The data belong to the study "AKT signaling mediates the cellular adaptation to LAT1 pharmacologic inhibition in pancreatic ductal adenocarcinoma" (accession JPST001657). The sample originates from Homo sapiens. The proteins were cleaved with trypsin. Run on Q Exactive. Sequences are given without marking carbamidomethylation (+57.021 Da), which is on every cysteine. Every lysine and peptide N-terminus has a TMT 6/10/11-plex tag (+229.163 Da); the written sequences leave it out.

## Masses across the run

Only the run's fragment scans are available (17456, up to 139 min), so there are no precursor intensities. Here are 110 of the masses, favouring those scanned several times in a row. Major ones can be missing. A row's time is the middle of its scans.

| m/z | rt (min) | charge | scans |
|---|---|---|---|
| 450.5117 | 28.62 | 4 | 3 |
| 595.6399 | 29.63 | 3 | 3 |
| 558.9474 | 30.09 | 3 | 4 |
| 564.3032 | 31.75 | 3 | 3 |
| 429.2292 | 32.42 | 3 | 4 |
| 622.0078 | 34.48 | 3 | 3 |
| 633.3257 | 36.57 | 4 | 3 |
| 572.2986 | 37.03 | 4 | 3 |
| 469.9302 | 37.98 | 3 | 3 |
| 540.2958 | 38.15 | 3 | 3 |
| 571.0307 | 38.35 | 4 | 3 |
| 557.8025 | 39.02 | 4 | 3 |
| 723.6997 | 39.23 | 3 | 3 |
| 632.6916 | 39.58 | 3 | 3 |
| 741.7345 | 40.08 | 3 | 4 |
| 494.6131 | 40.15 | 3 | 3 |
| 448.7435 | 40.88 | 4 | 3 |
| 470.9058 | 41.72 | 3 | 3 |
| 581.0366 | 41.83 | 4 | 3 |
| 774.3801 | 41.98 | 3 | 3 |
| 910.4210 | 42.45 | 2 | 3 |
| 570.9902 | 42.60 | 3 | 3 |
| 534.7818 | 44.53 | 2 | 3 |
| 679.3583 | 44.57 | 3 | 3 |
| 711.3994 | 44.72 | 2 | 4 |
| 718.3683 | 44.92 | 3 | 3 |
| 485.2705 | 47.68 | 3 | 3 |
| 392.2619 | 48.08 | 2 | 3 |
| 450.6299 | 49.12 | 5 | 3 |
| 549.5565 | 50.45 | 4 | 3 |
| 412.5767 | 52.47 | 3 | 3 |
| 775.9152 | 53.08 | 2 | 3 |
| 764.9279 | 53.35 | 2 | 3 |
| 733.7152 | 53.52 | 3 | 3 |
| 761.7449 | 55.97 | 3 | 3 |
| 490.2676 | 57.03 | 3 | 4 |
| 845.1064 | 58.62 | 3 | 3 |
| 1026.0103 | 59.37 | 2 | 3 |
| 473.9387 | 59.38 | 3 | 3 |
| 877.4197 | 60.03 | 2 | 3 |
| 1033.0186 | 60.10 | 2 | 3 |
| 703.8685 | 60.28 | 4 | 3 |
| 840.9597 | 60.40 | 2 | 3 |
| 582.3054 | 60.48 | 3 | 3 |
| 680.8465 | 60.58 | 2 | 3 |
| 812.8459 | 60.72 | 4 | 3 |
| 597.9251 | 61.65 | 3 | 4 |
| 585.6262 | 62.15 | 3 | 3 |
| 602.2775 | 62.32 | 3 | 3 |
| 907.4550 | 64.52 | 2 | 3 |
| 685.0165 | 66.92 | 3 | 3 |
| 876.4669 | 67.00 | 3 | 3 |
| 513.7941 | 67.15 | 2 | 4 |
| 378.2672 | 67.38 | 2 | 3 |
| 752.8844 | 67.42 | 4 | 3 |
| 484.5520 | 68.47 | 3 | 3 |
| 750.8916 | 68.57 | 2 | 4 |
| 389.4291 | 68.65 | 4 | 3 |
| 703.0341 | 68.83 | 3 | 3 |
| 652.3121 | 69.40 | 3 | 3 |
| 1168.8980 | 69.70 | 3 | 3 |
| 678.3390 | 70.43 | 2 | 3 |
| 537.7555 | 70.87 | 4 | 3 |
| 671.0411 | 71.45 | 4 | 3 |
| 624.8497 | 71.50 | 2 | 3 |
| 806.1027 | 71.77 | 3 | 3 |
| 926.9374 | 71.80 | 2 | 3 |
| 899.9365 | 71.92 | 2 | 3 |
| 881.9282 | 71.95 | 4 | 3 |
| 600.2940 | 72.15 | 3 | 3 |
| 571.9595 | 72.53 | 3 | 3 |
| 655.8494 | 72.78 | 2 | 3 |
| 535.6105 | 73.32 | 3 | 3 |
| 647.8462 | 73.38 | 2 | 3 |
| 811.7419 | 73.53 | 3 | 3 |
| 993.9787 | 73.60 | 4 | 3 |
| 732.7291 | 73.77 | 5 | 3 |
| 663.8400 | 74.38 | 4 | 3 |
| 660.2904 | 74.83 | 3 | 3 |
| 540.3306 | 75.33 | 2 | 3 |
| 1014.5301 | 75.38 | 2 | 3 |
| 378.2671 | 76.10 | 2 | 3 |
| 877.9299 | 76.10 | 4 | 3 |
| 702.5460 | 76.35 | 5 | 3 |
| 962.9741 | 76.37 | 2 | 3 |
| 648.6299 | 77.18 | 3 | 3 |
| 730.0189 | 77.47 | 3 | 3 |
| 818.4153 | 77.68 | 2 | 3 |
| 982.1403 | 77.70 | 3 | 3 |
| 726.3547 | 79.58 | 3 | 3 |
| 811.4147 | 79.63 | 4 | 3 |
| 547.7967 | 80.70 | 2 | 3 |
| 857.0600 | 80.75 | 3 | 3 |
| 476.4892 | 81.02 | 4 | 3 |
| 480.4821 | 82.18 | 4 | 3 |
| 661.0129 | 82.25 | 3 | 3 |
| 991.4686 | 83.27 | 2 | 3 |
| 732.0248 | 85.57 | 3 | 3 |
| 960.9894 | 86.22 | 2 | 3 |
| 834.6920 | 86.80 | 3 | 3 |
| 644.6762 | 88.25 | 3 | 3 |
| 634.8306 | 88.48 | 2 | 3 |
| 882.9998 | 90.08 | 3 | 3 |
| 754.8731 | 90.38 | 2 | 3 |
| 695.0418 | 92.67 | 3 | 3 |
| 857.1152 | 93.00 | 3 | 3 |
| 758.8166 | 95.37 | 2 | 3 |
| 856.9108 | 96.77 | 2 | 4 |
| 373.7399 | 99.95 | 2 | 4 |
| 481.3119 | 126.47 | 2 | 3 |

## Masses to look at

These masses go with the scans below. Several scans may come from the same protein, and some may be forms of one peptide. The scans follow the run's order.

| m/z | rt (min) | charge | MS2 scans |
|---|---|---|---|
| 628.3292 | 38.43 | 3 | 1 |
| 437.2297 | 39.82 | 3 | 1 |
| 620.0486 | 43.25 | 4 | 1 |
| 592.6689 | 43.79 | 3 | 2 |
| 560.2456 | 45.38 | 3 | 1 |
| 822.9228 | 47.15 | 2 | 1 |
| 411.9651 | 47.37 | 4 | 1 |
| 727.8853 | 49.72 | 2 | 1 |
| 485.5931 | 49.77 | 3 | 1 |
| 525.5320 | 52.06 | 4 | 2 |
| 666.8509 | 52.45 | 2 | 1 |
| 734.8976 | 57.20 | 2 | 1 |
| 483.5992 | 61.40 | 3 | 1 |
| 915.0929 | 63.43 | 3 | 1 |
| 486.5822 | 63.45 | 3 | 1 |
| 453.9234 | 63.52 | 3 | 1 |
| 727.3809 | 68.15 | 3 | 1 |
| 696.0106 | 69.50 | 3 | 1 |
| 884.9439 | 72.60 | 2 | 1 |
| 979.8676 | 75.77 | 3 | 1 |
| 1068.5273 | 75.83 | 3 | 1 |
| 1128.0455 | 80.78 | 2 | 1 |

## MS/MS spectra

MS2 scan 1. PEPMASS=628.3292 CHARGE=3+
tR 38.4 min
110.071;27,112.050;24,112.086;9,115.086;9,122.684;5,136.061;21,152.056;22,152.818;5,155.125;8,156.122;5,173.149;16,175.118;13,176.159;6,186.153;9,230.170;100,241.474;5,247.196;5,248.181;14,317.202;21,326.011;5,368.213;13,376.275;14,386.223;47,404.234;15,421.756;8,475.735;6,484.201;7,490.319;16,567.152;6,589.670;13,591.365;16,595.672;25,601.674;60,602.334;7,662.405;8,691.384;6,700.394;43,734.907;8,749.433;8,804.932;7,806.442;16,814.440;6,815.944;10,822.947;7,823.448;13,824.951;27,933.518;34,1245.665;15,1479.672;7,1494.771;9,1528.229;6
Match: SS(ph)PVNRPSSATNK
Confidence in the match: 99%
Explained peaks:
* 112.086 = R-NH3 immonium
* 230.170 = cleaved tag
* 317.202 = b1
* 376.275 = y1
* 386.223 = b2-H3PO4
* 475.735 = b6++
* 484.201 = b2
* 490.319 = y2
* 591.365 = y3
* 595.672 = precursor-H3PO4+++
* 602.334 = y9++
* 662.405 = y4
* 691.384 = y11-H2O++
* 700.394 = y11++
* 734.907 = y12-H3PO4++
* 749.433 = y5
* 933.518 = y7

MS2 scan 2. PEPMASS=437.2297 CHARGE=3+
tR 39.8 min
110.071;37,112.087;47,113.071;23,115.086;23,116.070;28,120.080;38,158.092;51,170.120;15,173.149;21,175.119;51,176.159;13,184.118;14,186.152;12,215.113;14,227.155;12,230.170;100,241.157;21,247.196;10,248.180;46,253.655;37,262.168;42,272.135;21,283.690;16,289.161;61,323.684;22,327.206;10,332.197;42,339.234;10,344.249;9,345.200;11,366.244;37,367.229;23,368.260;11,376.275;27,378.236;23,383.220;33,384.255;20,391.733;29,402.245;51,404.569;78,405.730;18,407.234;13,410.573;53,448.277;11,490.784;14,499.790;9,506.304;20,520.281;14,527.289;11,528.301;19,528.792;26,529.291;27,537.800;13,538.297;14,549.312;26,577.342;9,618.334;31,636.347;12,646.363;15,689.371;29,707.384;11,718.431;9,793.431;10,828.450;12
Match: HRAS(ph)FLGGR
Confidence in the match: 99%
Explained peaks:
* 110.071 = H immonium
* 112.087 = R-NH3 immonium
* 120.080 = F immonium
* 158.092 = y1-NH3
* 175.119 = y1
* 184.118 = b1++
* 215.113 = y2-NH3
* 230.170 = cleaved tag
* 253.655 = b2-NH3++
* 262.168 = b2++
* 272.135 = y3-NH3
* 289.161 = y3
* 332.197 = b4-H3PO4++
* 339.234 = a1
* 367.229 = b1
* 402.245 = y4
* 404.569 = precursor-H3PO4+++
* 405.730 = b5-H3PO4++
* 490.784 = b7-H3PO4++
* 506.304 = b2-NH3
* 549.312 = y5
* 577.342 = b3-NH3
* 618.334 = y6-H3PO4
* 689.371 = y7-H3PO4

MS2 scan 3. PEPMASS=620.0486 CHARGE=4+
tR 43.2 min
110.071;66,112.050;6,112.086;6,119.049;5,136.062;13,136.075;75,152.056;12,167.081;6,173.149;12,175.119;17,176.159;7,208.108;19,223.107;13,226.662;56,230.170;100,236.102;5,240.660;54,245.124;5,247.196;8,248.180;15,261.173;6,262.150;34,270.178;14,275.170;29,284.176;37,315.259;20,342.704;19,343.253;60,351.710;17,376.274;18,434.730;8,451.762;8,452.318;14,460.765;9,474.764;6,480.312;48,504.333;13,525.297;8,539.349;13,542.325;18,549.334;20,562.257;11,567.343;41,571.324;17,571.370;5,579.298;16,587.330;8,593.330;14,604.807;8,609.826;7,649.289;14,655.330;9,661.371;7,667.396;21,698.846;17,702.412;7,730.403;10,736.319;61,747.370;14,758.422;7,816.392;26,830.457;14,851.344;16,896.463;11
Match: LHSYSS(ph)PSTKN(deam)SSGGGESR
Confidence in the match: 90%
Explained peaks:
* 110.071 = H immonium
* 112.086 = R-NH3 immonium
* 136.075 = Y immonium
* 175.119 = y1
* 230.170 = cleaved tag
* 240.660 = b2++
* 245.124 = y2-NH3
* 262.150 = y2
* 275.170 = b3-H2O++
* 284.176 = b3++
* 315.259 = a1
* 343.253 = b1
* 452.318 = a2
* 480.312 = b2
* 539.349 = a3
* 549.334 = b3-H2O
* 562.257 = y6
* 567.343 = b3
* 604.807 = y10++
* 649.289 = y7
* 655.330 = y11++
* 661.371 = int. STKN(deam)
* 698.846 = y12++
* 702.412 = a4
* 730.403 = b4
* 736.319 = y8
* 747.370 = y13++
* 758.422 = int. PSTKN(deam)
* 851.344 = y9

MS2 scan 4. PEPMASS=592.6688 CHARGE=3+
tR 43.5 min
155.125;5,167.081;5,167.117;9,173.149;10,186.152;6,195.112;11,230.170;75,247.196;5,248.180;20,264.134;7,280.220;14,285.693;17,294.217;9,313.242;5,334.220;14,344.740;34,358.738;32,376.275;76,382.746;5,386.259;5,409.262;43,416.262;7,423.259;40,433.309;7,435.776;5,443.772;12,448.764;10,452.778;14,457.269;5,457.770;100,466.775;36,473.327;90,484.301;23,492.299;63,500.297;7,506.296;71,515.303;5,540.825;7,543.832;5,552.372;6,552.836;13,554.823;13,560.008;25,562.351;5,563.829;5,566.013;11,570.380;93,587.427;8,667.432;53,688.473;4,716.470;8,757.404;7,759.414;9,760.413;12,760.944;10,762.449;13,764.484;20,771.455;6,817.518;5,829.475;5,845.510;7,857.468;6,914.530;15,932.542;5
Match: KEES(ph)PPPPK
Confidence in the match: 99%
Explained peaks:
* 167.117 = int. PP-CO
* 195.112 = int. PP
* 230.170 = cleaved tag
* 285.693 = y3++
* 294.217 = b1++
* 334.220 = y4++
* 358.738 = b2++
* 376.275 = y1
* 382.746 = y5++
* 423.259 = b3++
* 457.770 = b4-H3PO4++
* 473.327 = y2
* 506.296 = b5-H3PO4++
* 552.372 = y3-H2O
* 554.823 = b6-H3PO4++
* 560.008 = precursor-H3PO4+++
* 570.380 = y3
* 587.427 = b1
* 667.432 = y4
* 688.473 = a2
* 716.470 = b2
* 764.484 = y5
* 817.518 = a3
* 845.510 = b3
* 914.530 = b4-H3PO4

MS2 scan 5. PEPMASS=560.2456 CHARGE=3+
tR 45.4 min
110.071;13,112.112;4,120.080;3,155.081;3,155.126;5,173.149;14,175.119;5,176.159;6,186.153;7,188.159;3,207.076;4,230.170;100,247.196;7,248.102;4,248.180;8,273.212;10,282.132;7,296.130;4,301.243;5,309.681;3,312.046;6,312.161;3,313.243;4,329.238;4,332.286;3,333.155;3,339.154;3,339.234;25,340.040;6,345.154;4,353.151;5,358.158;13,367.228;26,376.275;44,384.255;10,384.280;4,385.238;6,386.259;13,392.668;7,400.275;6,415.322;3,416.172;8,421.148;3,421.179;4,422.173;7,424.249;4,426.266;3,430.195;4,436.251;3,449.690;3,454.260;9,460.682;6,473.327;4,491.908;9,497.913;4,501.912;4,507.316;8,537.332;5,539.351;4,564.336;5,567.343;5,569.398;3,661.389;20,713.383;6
Match: unknown

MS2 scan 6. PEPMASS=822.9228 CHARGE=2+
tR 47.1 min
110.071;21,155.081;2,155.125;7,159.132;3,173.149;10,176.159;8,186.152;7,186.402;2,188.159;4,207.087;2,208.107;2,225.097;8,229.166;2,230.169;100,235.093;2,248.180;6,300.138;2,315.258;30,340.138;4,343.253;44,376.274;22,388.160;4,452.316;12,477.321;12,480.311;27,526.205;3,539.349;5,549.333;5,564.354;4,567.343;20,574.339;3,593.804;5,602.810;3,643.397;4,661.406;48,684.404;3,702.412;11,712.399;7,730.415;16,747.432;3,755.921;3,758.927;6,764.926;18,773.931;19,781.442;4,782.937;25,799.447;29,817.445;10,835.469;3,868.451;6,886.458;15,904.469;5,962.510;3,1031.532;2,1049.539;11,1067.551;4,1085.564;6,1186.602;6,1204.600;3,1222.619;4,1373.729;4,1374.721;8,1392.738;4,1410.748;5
Against scan 3, this peptide measures about 832.33 Da lighter. Shared peaks include that scan's b1, b2 and b3.
Match: LHSYSS(ph)PSTK
Confidence in the match: 95%
Explained peaks:
* 110.071 = H immonium
* 207.087 = int. HS-H2O
* 225.097 = int. HS
* 230.169 = cleaved tag
* 315.258 = a1
* 343.253 = b1
* 376.274 = y1
* 388.160 = int. HSY
* 452.316 = a2
* 477.321 = y2
* 480.311 = b2
* 539.349 = a3
* 549.333 = b3-H2O
* 564.354 = y3
* 567.343 = b3
* 602.810 = y9-H3PO4++
* 643.397 = y4-H2O
* 661.406 = y4
* 712.399 = b4-H2O
* 773.931 = precursor-H3PO4++
* 817.445 = b5
* 886.458 = b6-H3PO4
* 1067.551 = y8-H3PO4

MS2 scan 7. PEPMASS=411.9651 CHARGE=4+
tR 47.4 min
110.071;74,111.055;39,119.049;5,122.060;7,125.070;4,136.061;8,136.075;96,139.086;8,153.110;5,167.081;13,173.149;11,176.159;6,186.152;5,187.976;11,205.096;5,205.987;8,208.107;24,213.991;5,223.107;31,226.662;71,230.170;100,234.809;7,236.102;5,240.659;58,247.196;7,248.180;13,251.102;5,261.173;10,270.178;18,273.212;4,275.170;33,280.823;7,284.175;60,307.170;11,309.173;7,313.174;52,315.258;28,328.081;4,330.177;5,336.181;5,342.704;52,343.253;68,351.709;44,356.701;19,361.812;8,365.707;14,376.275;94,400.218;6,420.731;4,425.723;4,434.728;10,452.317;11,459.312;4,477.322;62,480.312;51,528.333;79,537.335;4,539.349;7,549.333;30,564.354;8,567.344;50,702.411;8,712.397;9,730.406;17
Match: LHSYSS(ph)PSTK
Confidence in the match: 50%
Next best: LHSYS(ph)SPSTK, probability 45%
Localization is not certain.
Explained peaks, assuming the first:
* 110.071 = H immonium
* 136.075 = Y immonium
* 223.107 = int. SY-CO
* 230.170 = cleaved tag
* 240.659 = b2++
* 251.102 = int. SY
* 275.170 = b3-H2O++
* 284.175 = b3++
* 315.258 = a1
* 343.253 = b1
* 356.701 = b4-H2O++
* 365.707 = b4++
* 376.275 = y1
* 400.218 = b5-H2O++
* 452.317 = a2
* 459.312 = y2-H2O
* 477.322 = y2
* 480.312 = b2
* 539.349 = a3
* 549.333 = b3-H2O
* 564.354 = y3
* 567.344 = b3
* 702.411 = a4
* 712.397 = b4-H2O
* 730.406 = b4

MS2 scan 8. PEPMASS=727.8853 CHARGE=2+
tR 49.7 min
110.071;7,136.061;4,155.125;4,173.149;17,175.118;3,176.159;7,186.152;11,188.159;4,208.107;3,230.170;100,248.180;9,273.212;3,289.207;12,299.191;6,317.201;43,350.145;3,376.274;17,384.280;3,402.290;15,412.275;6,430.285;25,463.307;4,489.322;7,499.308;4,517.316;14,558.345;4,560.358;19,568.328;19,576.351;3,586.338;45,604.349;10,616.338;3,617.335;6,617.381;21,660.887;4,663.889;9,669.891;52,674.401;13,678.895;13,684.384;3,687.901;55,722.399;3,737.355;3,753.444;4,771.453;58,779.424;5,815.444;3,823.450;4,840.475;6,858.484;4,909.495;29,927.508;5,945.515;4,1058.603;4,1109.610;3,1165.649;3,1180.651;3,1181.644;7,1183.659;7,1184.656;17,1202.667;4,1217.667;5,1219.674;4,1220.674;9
Match: SLSS(ph)PGGPSK
Confidence in the match: 95%
Explained peaks:
* 230.170 = cleaved tag
* 289.207 = a1
* 317.201 = b1
* 376.274 = y1
* 402.290 = a2
* 412.275 = b2-H2O
* 430.285 = b2
* 463.307 = y2
* 489.322 = a3
* 499.308 = b3-H2O
* 517.316 = b3
* 560.358 = y3
* 586.338 = b4-H3PO4
* 617.381 = y4
* 674.401 = y5
* 678.895 = precursor-H3PO4++
* 753.444 = y6-H2O
* 771.453 = y6
* 840.475 = y7-H3PO4
* 927.508 = y8-H3PO4

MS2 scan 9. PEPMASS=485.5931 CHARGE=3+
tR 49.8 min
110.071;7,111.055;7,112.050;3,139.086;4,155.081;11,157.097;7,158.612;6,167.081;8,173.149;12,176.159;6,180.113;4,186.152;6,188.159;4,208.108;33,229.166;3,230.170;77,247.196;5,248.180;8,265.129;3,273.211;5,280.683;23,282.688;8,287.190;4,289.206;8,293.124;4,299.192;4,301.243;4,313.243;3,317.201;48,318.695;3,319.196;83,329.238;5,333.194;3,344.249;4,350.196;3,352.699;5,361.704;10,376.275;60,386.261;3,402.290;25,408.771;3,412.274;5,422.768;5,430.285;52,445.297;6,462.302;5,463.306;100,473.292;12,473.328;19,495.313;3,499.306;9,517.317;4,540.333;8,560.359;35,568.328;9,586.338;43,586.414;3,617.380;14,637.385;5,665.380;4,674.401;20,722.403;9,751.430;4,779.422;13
The same neutral mass as scan 8, in a different charge state and at about the same time. The peaks in common include that scan's b1, b2, b3, y1, y2, y3, y4 and y5.
Match: SLSS(ph)PGGPSK
Confidence in the match: 98%
Explained peaks:
* 155.081 = int. PG
* 230.170 = cleaved tag
* 280.683 = y3++
* 289.206 = a1
* 317.201 = b1
* 376.275 = y1
* 402.290 = a2
* 412.274 = b2-H2O
* 430.285 = b2
* 445.297 = y2-H2O
* 463.306 = y2
* 499.306 = b3-H2O
* 517.317 = b3
* 560.359 = y3
* 586.338 = b4-H3PO4
* 617.380 = y4
* 674.401 = y5

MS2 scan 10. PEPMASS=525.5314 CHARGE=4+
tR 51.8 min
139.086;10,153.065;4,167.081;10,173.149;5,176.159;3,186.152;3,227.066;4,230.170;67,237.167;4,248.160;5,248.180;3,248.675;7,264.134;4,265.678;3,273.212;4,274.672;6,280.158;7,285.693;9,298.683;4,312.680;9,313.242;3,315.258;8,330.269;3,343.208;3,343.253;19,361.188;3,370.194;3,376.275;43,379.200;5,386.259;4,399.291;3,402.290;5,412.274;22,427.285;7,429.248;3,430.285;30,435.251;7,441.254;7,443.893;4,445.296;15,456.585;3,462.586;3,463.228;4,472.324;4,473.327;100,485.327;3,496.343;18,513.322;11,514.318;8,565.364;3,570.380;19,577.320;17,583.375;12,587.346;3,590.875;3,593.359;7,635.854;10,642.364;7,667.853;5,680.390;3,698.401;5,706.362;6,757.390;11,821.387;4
Match: LSM(ox)EDSKS(ph)PPPK
Confidence in the match: 85%
Next best: LSM(ox)EDS(ph)KSPPPK, probability 15%
Localization is not certain.
Explained peaks, assuming the first:
* 230.170 = cleaved tag
* 237.167 = y2++
* 285.693 = y3++
* 315.258 = a1
* 343.253 = b1
* 376.275 = y1
* 402.290 = a2
* 412.274 = b2-H2O
* 427.285 = int. SK-H2O
* 430.285 = b2
* 445.296 = int. SK
* 473.327 = y2
* 513.322 = b3-CH4SO
* 570.380 = y3
* 577.320 = b3
* 587.346 = y6-H2O++
* 590.875 = y7-H3PO4++
* 642.364 = b4-CH4SO
* 667.853 = b8-H3PO4++
* 706.362 = b4
* 757.390 = b5-CH4SO
* 821.387 = b5

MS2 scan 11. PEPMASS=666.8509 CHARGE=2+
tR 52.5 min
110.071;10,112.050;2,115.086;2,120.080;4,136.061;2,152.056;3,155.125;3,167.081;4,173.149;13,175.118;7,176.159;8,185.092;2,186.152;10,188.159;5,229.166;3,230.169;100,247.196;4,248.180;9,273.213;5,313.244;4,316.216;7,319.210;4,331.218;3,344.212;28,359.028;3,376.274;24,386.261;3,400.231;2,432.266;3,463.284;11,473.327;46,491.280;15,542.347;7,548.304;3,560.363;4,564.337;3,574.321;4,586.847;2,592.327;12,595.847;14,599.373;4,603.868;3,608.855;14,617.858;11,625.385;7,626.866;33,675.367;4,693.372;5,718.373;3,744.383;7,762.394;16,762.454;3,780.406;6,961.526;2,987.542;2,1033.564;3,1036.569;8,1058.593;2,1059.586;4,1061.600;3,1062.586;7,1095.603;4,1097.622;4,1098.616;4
Match: NFTTS(ph)PK
Confidence in the match: 95%
Explained peaks:
* 120.080 = F immonium
* 230.169 = cleaved tag
* 316.216 = a1
* 344.212 = b1
* 376.274 = y1
* 463.284 = a2
* 473.327 = y2
* 491.280 = b2
* 542.347 = y3-H3PO4
* 564.337 = a3
* 574.321 = b3-H2O
* 592.327 = b3
* 617.858 = precursor-H3PO4++
* 675.367 = b4-H2O
* 693.372 = b4
* 762.394 = b5-H3PO4

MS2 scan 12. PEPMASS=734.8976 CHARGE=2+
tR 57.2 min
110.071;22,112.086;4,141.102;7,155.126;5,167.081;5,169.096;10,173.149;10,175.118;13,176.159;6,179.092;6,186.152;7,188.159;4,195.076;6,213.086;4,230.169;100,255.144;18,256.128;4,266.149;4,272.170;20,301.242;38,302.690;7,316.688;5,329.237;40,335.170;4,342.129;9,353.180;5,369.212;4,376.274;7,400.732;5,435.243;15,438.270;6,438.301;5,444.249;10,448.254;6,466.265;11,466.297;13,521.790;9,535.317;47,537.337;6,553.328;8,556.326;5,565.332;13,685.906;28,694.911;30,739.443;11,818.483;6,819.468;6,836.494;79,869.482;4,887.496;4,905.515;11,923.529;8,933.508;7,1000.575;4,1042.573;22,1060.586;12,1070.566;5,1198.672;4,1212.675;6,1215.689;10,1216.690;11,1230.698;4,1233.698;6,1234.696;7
Match: VHS(ph)PPASLVPR
Confidence in the match: 99%
Explained peaks:
* 110.071 = H immonium
* 112.086 = R-NH3 immonium
* 141.102 = int. PA-CO
* 169.096 = int. PA
* 175.118 = y1
* 230.169 = cleaved tag
* 255.144 = y2-NH3
* 256.128 = int. PAS
* 266.149 = int. PPA
* 272.170 = y2
* 301.242 = a1
* 329.237 = b1
* 353.180 = int. PPAS
* 369.212 = int. PASL
* 400.732 = b6-H3PO4++
* 438.301 = a2
* 444.249 = b7-H3PO4++
* 466.265 = int. PPASL
* 466.297 = b2
* 521.790 = y10-H3PO4++
* 535.317 = b3-H3PO4
* 565.332 = int. PPASLV
* 685.906 = precursor-H3PO4++
* 739.443 = y7
* 818.483 = y8-H2O
* 819.468 = y8-NH3
* 836.494 = y8
* 887.496 = b7-H3PO4
* 905.515 = y9-H3PO4
* 1000.575 = b8-H3PO4
* 1042.573 = y10-H3PO4

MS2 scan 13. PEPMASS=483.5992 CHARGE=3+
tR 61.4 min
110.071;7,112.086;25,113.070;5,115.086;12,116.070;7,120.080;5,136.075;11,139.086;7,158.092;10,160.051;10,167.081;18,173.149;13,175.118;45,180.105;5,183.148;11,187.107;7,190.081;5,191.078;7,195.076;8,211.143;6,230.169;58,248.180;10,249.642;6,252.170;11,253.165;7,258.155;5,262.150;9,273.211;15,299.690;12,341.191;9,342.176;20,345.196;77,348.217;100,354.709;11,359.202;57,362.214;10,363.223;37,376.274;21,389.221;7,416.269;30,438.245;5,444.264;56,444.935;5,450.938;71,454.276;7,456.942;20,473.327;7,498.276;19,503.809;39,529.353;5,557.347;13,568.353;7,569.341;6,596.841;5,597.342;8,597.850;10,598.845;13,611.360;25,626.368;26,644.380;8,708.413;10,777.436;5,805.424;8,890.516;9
Match: DVLS(ph)PLRPSR
Confidence in the match: 99%
Explained peaks:
* 112.086 = R-NH3 immonium
* 158.092 = y1-NH3
* 175.118 = y1
* 180.105 = y3++
* 183.148 = int. PL-CO
* 211.143 = int. PL
* 230.169 = cleaved tag
* 249.642 = y4-NH3++
* 258.155 = y4++
* 262.150 = y2
* 341.191 = y3-H2O
* 342.176 = y3-NH3
* 345.196 = b1
* 354.709 = y6-NH3++
* 359.202 = y3
* 363.223 = y6++
* 416.269 = a2
* 444.264 = b2
* 450.938 = precursor-H3PO4+++
* 454.276 = y8-H3PO4++
* 498.276 = y4-NH3
* 503.809 = y9-H3PO4++
* 529.353 = a3
* 557.347 = b3
* 611.360 = y5-NH3
* 626.368 = b4-H3PO4
* 708.413 = y6-NH3

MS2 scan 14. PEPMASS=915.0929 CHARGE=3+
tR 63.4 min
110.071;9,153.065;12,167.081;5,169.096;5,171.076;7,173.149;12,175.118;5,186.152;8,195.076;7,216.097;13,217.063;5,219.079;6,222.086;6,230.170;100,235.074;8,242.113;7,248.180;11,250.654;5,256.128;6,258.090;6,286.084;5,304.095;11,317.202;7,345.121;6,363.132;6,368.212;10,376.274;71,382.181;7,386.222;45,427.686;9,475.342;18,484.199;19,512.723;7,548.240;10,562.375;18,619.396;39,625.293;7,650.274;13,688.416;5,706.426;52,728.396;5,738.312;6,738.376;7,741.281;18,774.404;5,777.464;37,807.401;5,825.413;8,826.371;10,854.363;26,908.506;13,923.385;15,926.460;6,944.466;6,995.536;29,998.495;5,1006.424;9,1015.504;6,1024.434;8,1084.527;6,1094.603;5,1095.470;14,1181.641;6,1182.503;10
Match: SS(ph)PCLSTASQM(ox)SSVSMASGSVK
Confidence in the match: 98%
Explained peaks:
* 216.097 = int. SQ
* 217.063 = int. M(ox)S-H2O
* 219.079 = int. SM
* 230.170 = cleaved tag
* 235.074 = int. M(ox)S
* 258.090 = int. PC
* 317.202 = b1
* 345.121 = int. SQM(ox)-H2O
* 363.132 = int. SQM(ox)
* 376.274 = y1
* 386.222 = b2-H3PO4
* 475.342 = y2
* 484.199 = b2
* 562.375 = y3
* 619.396 = y4
* 688.416 = y5-H2O
* 706.426 = y5
* 741.281 = b4
* 777.464 = y6
* 826.371 = a5
* 854.363 = b5
* 908.506 = y7
* 923.385 = b6-H2O
* 944.466 = b7-H3PO4
* 995.536 = y8
* 1015.504 = b8-H3PO4
* 1024.434 = b7-H2O
* 1094.603 = y9
* 1095.470 = b8-H2O
* 1181.641 = y10
* 1182.503 = b9-H2O

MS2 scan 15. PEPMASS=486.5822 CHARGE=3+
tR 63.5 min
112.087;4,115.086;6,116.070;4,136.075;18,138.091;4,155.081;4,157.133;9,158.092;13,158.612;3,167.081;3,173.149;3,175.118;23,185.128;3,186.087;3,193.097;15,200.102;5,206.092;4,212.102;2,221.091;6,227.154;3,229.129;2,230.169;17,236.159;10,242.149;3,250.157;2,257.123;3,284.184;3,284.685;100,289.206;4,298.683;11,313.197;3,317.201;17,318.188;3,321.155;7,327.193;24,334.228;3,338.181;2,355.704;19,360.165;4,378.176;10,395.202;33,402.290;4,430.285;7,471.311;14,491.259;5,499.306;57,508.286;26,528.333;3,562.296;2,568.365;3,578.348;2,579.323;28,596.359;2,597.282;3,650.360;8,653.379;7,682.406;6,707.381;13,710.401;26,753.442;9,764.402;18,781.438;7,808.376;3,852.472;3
Match: SLS(ph)PGGAALGYR
Confidence in the match: 99%
Explained peaks:
* 112.087 = R-NH3 immonium
* 136.075 = Y immonium
* 155.081 = int. PG
* 157.133 = int. AL-CO
* 158.092 = y1-NH3
* 175.118 = y1
* 185.128 = int. AL
* 186.087 = int. GGA
* 193.097 = int. GY-CO
* 200.102 = int. GAA
* 212.102 = int. PGG
* 221.091 = int. GY
* 230.169 = cleaved tag
* 242.149 = int. ALG
* 257.123 = int. GGAA
* 289.206 = a1
* 317.201 = b1
* 321.155 = y2-NH3
* 338.181 = y2
* 378.176 = y3-NH3
* 395.202 = y3
* 402.290 = a2
* 430.285 = b2
* 491.259 = y4-NH3
* 499.306 = b3-H3PO4
* 508.286 = y4
* 562.296 = y5-NH3
* 579.323 = y5
* 596.359 = b4-H3PO4
* 597.282 = b3
* 650.360 = y6
* 653.379 = b5-H3PO4
* 707.381 = y7
* 710.401 = b6-H3PO4
* 764.402 = y8
* 781.438 = b7-H3PO4
* 808.376 = b6
* 852.472 = b8-H3PO4

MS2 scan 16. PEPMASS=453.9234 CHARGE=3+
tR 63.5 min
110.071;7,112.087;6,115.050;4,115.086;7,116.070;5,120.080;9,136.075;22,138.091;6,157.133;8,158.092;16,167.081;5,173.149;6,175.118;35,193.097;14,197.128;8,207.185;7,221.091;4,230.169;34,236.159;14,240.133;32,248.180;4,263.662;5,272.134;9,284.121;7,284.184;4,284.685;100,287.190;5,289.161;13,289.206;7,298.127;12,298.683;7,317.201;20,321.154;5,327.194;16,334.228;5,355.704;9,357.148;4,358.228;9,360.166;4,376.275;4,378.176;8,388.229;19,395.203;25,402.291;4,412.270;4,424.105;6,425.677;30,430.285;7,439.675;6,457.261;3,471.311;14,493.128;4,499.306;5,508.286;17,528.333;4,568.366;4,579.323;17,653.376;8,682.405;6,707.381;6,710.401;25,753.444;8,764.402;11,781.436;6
Relative to scan 15, the neutral mass is about 97.98 Da lighter. Recurring here: that scan's b1, b2, y1, y3, y4, y5, y7 and y8. Shifted by that mass: that scan's b3 to 499.306, b6 to 710.401.
Match: SLS(-h2o)PGGAALGYR
Confidence in the match: 90%
Explained peaks:
* 112.087 = R-NH3 immonium
* 136.075 = Y immonium
* 158.092 = y1-NH3
* 175.118 = y1
* 230.169 = cleaved tag
* 289.206 = a1
* 317.201 = b1
* 321.154 = y2-NH3
* 378.176 = y3-NH3
* 395.203 = y3
* 402.291 = a2
* 412.270 = b2-H2O
* 430.285 = b2
* 471.311 = a3
* 499.306 = b3
* 508.286 = y4
* 579.323 = y5
* 653.376 = b5
* 682.405 = a6
* 707.381 = y7
* 710.401 = b6
* 753.444 = a7
* 764.402 = y8
* 781.436 = b7

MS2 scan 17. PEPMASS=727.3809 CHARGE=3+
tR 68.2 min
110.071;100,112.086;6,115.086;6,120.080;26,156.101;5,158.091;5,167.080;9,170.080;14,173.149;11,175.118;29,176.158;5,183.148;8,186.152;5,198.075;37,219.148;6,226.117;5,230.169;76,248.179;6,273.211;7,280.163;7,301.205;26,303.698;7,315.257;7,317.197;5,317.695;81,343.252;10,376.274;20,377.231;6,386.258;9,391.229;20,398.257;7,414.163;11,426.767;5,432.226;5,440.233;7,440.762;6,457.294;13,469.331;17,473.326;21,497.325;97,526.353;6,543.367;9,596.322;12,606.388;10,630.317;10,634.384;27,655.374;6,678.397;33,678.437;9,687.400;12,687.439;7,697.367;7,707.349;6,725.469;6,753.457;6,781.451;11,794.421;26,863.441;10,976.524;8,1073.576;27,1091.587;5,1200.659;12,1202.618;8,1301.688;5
Match: APVHFVEPLS(ph)PTGVAGHR
Confidence in the match: 99%
Explained peaks:
* 110.071 = H immonium
* 112.086 = R-NH3 immonium
* 120.080 = F immonium
* 158.091 = y1-NH3
* 175.118 = y1
* 230.169 = cleaved tag
* 273.211 = a1
* 301.205 = b1
* 317.695 = b4++
* 391.229 = b5++
* 398.257 = b2
* 432.226 = y9-H3PO4++
* 440.233 = y4
* 440.762 = b6++
* 469.331 = a3
* 497.325 = b3
* 596.322 = y6
* 606.388 = a4
* 634.384 = b4
* 697.367 = y7
* 753.457 = a5
* 781.451 = b5
* 794.421 = y8
* 863.441 = y9-H3PO4
* 976.524 = y10-H3PO4
* 1073.576 = y11-H3PO4
* 1202.618 = y12-H3PO4
* 1301.688 = y13-H3PO4

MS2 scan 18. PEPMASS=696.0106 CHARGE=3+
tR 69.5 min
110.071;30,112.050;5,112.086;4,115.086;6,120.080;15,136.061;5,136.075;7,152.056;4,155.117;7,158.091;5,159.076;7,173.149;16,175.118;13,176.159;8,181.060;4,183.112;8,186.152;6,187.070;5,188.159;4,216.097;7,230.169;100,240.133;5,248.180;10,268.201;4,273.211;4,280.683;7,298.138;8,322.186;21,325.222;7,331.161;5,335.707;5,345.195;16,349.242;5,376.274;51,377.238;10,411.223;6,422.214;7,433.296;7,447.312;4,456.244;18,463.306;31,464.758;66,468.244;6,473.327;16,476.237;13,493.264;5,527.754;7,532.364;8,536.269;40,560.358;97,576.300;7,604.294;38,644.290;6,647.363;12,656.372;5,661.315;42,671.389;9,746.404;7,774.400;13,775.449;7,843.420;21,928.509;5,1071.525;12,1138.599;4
Match: DMQGLS(ph)LDAASQPSK
Confidence in the match: 90%
Explained peaks:
* 230.169 = cleaved tag
* 280.683 = y3++
* 335.707 = y4-H2O++
* 345.195 = b1
* 376.274 = y1
* 463.306 = y2
* 476.237 = b2
* 560.358 = y3
* 576.300 = a3
* 604.294 = b3
* 644.290 = b4-NH3
* 661.315 = b4
* 671.389 = y4-NH3
* 746.404 = a5
* 774.400 = b5
* 775.449 = y5
* 843.420 = b6-H3PO4
* 1071.525 = b8-H3PO4

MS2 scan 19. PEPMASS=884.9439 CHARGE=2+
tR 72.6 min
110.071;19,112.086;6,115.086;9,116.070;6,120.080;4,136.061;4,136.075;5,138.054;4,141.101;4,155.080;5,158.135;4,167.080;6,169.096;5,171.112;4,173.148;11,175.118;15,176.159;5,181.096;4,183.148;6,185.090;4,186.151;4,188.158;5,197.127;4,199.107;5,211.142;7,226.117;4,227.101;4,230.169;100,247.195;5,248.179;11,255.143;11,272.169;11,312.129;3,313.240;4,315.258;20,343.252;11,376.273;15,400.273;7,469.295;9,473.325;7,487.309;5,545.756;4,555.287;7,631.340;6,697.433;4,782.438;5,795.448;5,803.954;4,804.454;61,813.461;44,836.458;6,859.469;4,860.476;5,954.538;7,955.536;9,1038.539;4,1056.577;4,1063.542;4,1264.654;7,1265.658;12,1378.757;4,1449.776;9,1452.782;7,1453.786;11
Match: IGS(ph)M(ox)TGAEQALLPR
Confidence in the match: 50%
Next best: IGSM(ox)T(ph)GAEQALLPR, probability 45%
Localization is not certain.
Explained peaks, assuming the first:
* 112.086 = R-NH3 immonium
* 175.118 = y1
* 230.169 = cleaved tag
* 255.143 = y2-NH3
* 272.169 = y2
* 315.258 = a1
* 343.252 = b1
* 400.273 = b2
* 469.295 = b3-H3PO4
* 697.433 = y6
* 954.538 = y9

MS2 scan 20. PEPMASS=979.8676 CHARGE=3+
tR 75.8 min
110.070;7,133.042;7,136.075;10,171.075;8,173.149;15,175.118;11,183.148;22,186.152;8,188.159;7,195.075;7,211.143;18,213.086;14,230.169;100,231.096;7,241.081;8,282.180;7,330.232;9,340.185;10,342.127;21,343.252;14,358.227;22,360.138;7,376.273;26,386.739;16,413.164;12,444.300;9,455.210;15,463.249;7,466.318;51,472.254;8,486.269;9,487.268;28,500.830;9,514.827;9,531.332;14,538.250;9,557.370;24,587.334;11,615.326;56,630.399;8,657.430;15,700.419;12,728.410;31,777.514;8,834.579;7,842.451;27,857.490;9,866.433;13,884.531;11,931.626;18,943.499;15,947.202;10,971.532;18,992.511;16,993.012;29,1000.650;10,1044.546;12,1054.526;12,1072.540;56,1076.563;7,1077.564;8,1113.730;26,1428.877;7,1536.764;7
Match: QEQINTEPLEDTVLS(ph)PTKK
Confidence in the match: 99%
Explained peaks:
* 183.148 = int. PL-CO
* 211.143 = int. PL
* 213.086 = int. TE-H2O
* 230.169 = cleaved tag
* 231.096 = int. TE
* 330.232 = a1
* 340.185 = int. EPL
* 358.227 = b1
* 376.273 = y1
* 455.210 = int. PLED
* 466.318 = y4++
* 487.268 = b2
* 500.830 = y5-H3PO4++
* 557.370 = y6-H3PO4++
* 587.334 = a3
* 615.326 = b3
* 657.430 = y8-H3PO4++
* 700.419 = a4
* 728.410 = b4
* 834.579 = y3
* 842.451 = b5
* 884.531 = y12-H3PO4++
* 931.626 = y4
* 943.499 = b6
* 947.202 = precursor-H3PO4+++
* 1000.650 = y5-H3PO4
* 1044.546 = a7
* 1054.526 = b7-H2O
* 1072.540 = b7
* 1113.730 = y6-H3PO4
* 1428.877 = y9-H3PO4

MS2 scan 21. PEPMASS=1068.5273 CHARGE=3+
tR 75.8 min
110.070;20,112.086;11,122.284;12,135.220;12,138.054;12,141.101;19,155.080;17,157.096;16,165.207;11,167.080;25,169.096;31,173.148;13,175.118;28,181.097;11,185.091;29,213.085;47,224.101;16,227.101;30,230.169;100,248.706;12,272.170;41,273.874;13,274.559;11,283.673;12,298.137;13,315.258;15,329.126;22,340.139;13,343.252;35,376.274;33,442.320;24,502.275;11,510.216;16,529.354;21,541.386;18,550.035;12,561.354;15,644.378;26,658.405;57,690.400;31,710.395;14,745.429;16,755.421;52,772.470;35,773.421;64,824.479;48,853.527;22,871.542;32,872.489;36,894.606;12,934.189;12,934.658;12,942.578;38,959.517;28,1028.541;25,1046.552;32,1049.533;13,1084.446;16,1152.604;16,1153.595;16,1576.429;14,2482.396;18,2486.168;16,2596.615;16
Match: LSVDEVSSPSTPEAPDIPACPS(ph)PGQK
Confidence in the match: 90%
Explained peaks:
* 230.169 = cleaved tag
* 298.137 = int. PEA
* 315.258 = a1
* 329.126 = int. PAC
* 343.252 = b1
* 376.274 = y1
* 510.216 = int. PEAPD
* 529.354 = b3
* 561.354 = y3
* 644.378 = b4
* 658.405 = y4
* 745.429 = a5
* 773.421 = b5
* 824.479 = y6-H3PO4
* 872.489 = b6
* 959.517 = b7
* 1028.541 = b8-H2O
* 1046.552 = b8
* 1152.604 = y9-H3PO4

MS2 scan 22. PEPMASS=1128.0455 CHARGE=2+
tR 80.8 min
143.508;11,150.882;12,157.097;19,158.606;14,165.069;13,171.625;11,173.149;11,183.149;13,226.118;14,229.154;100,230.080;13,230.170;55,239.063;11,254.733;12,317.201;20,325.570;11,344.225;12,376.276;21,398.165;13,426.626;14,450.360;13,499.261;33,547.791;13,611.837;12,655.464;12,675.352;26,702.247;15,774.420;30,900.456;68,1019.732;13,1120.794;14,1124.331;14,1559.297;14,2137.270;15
Match: SPSSSVGS(ph)PPVLYM(ox)QPSPL
Confidence in the match: 90%
Explained peaks:
* 229.154 = y2
* 230.170 = cleaved tag
* 317.201 = b1
* 675.352 = b5
* 774.420 = b6
* 900.456 = b8-H3PO4

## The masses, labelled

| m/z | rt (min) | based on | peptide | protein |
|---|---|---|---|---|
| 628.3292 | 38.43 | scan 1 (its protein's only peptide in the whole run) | SS(ph)PVNRPSSATNK | EP400 (rests on one peptide) |
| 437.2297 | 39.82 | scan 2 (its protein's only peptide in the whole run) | HRAS(ph)FLGGR | ABHD15 (rests on one peptide) |
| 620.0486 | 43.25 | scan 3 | LHSYSS(ph)PSTKN(deam)SSGGGESR | RBM15 |
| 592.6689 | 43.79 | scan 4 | KEES(ph)PPPPK | RBM6 |
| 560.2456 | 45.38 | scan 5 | unlabelled | - |
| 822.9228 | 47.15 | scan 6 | LHSYSS(ph)PSTK | RBM15 |
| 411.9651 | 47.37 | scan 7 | LHSYSS(ph)PSTK (site uncertain) | RBM15 |
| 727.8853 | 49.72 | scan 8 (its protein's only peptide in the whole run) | SLSS(ph)PGGPSK | ASPSCR1 (rests on one peptide) |
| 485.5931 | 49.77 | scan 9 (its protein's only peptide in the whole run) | SLSS(ph)PGGPSK | ASPSCR1 (rests on one peptide) |
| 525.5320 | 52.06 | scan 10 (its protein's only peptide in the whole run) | LSM(ox)EDSKS(ph)PPPK (site uncertain) | RPRD1B (rests on one peptide) |
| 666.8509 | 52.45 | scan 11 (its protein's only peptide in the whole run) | NFTTS(ph)PK | USP4 (rests on one peptide) |
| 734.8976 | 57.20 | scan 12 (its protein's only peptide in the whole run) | VHS(ph)PPASLVPR | MCMBP (rests on one peptide) |
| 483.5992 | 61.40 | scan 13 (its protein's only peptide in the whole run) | DVLS(ph)PLRPSR | KIF1A (rests on one peptide) |
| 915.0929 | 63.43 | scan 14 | SS(ph)PCLSTASQM(ox)SSVSMASGSVK | CAMSAP1 |
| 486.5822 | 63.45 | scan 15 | SLS(ph)PGGAALGYR | RBM15 |
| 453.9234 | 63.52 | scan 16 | SLS(-h2o)PGGAALGYR | RBM15 |
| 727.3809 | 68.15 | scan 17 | APVHFVEPLS(ph)PTGVAGHR | CAMSAP1 |
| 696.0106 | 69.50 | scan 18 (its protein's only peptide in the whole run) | DMQGLS(ph)LDAASQPSK | MVB12A (rests on one peptide) |
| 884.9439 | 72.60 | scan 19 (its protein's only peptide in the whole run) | IGS(ph)M(ox)TGAEQALLPR (site uncertain) | SLC4A2 (rests on one peptide) |
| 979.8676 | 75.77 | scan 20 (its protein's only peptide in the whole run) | QEQINTEPLEDTVLS(ph)PTKK | POLR1G (rests on one peptide) |
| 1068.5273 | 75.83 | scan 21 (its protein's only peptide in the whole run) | LSVDEVSSPSTPEAPDIPACPS(ph)PGQK | CDT1 (rests on one peptide) |
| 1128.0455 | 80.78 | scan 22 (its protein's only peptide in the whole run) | SPSSSVGS(ph)PPVLYM(ox)QPSPL | RRN3 (rests on one peptide) |

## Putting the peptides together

- Scans 3, 6, 7, 15 and 16: 3 peptides of RNA-binding protein 15 (RBM15, Q96T37). These scans cover residues 123-141 and 292-303 of its 977 residues.
- Scans 14 and 17: 2 peptides of Calmodulin-regulated spectrin-associated protein 1 (CAMSAP1, Q5T5Y3). These scans cover residues 792-813 and 1071-1088 of its 1602 residues.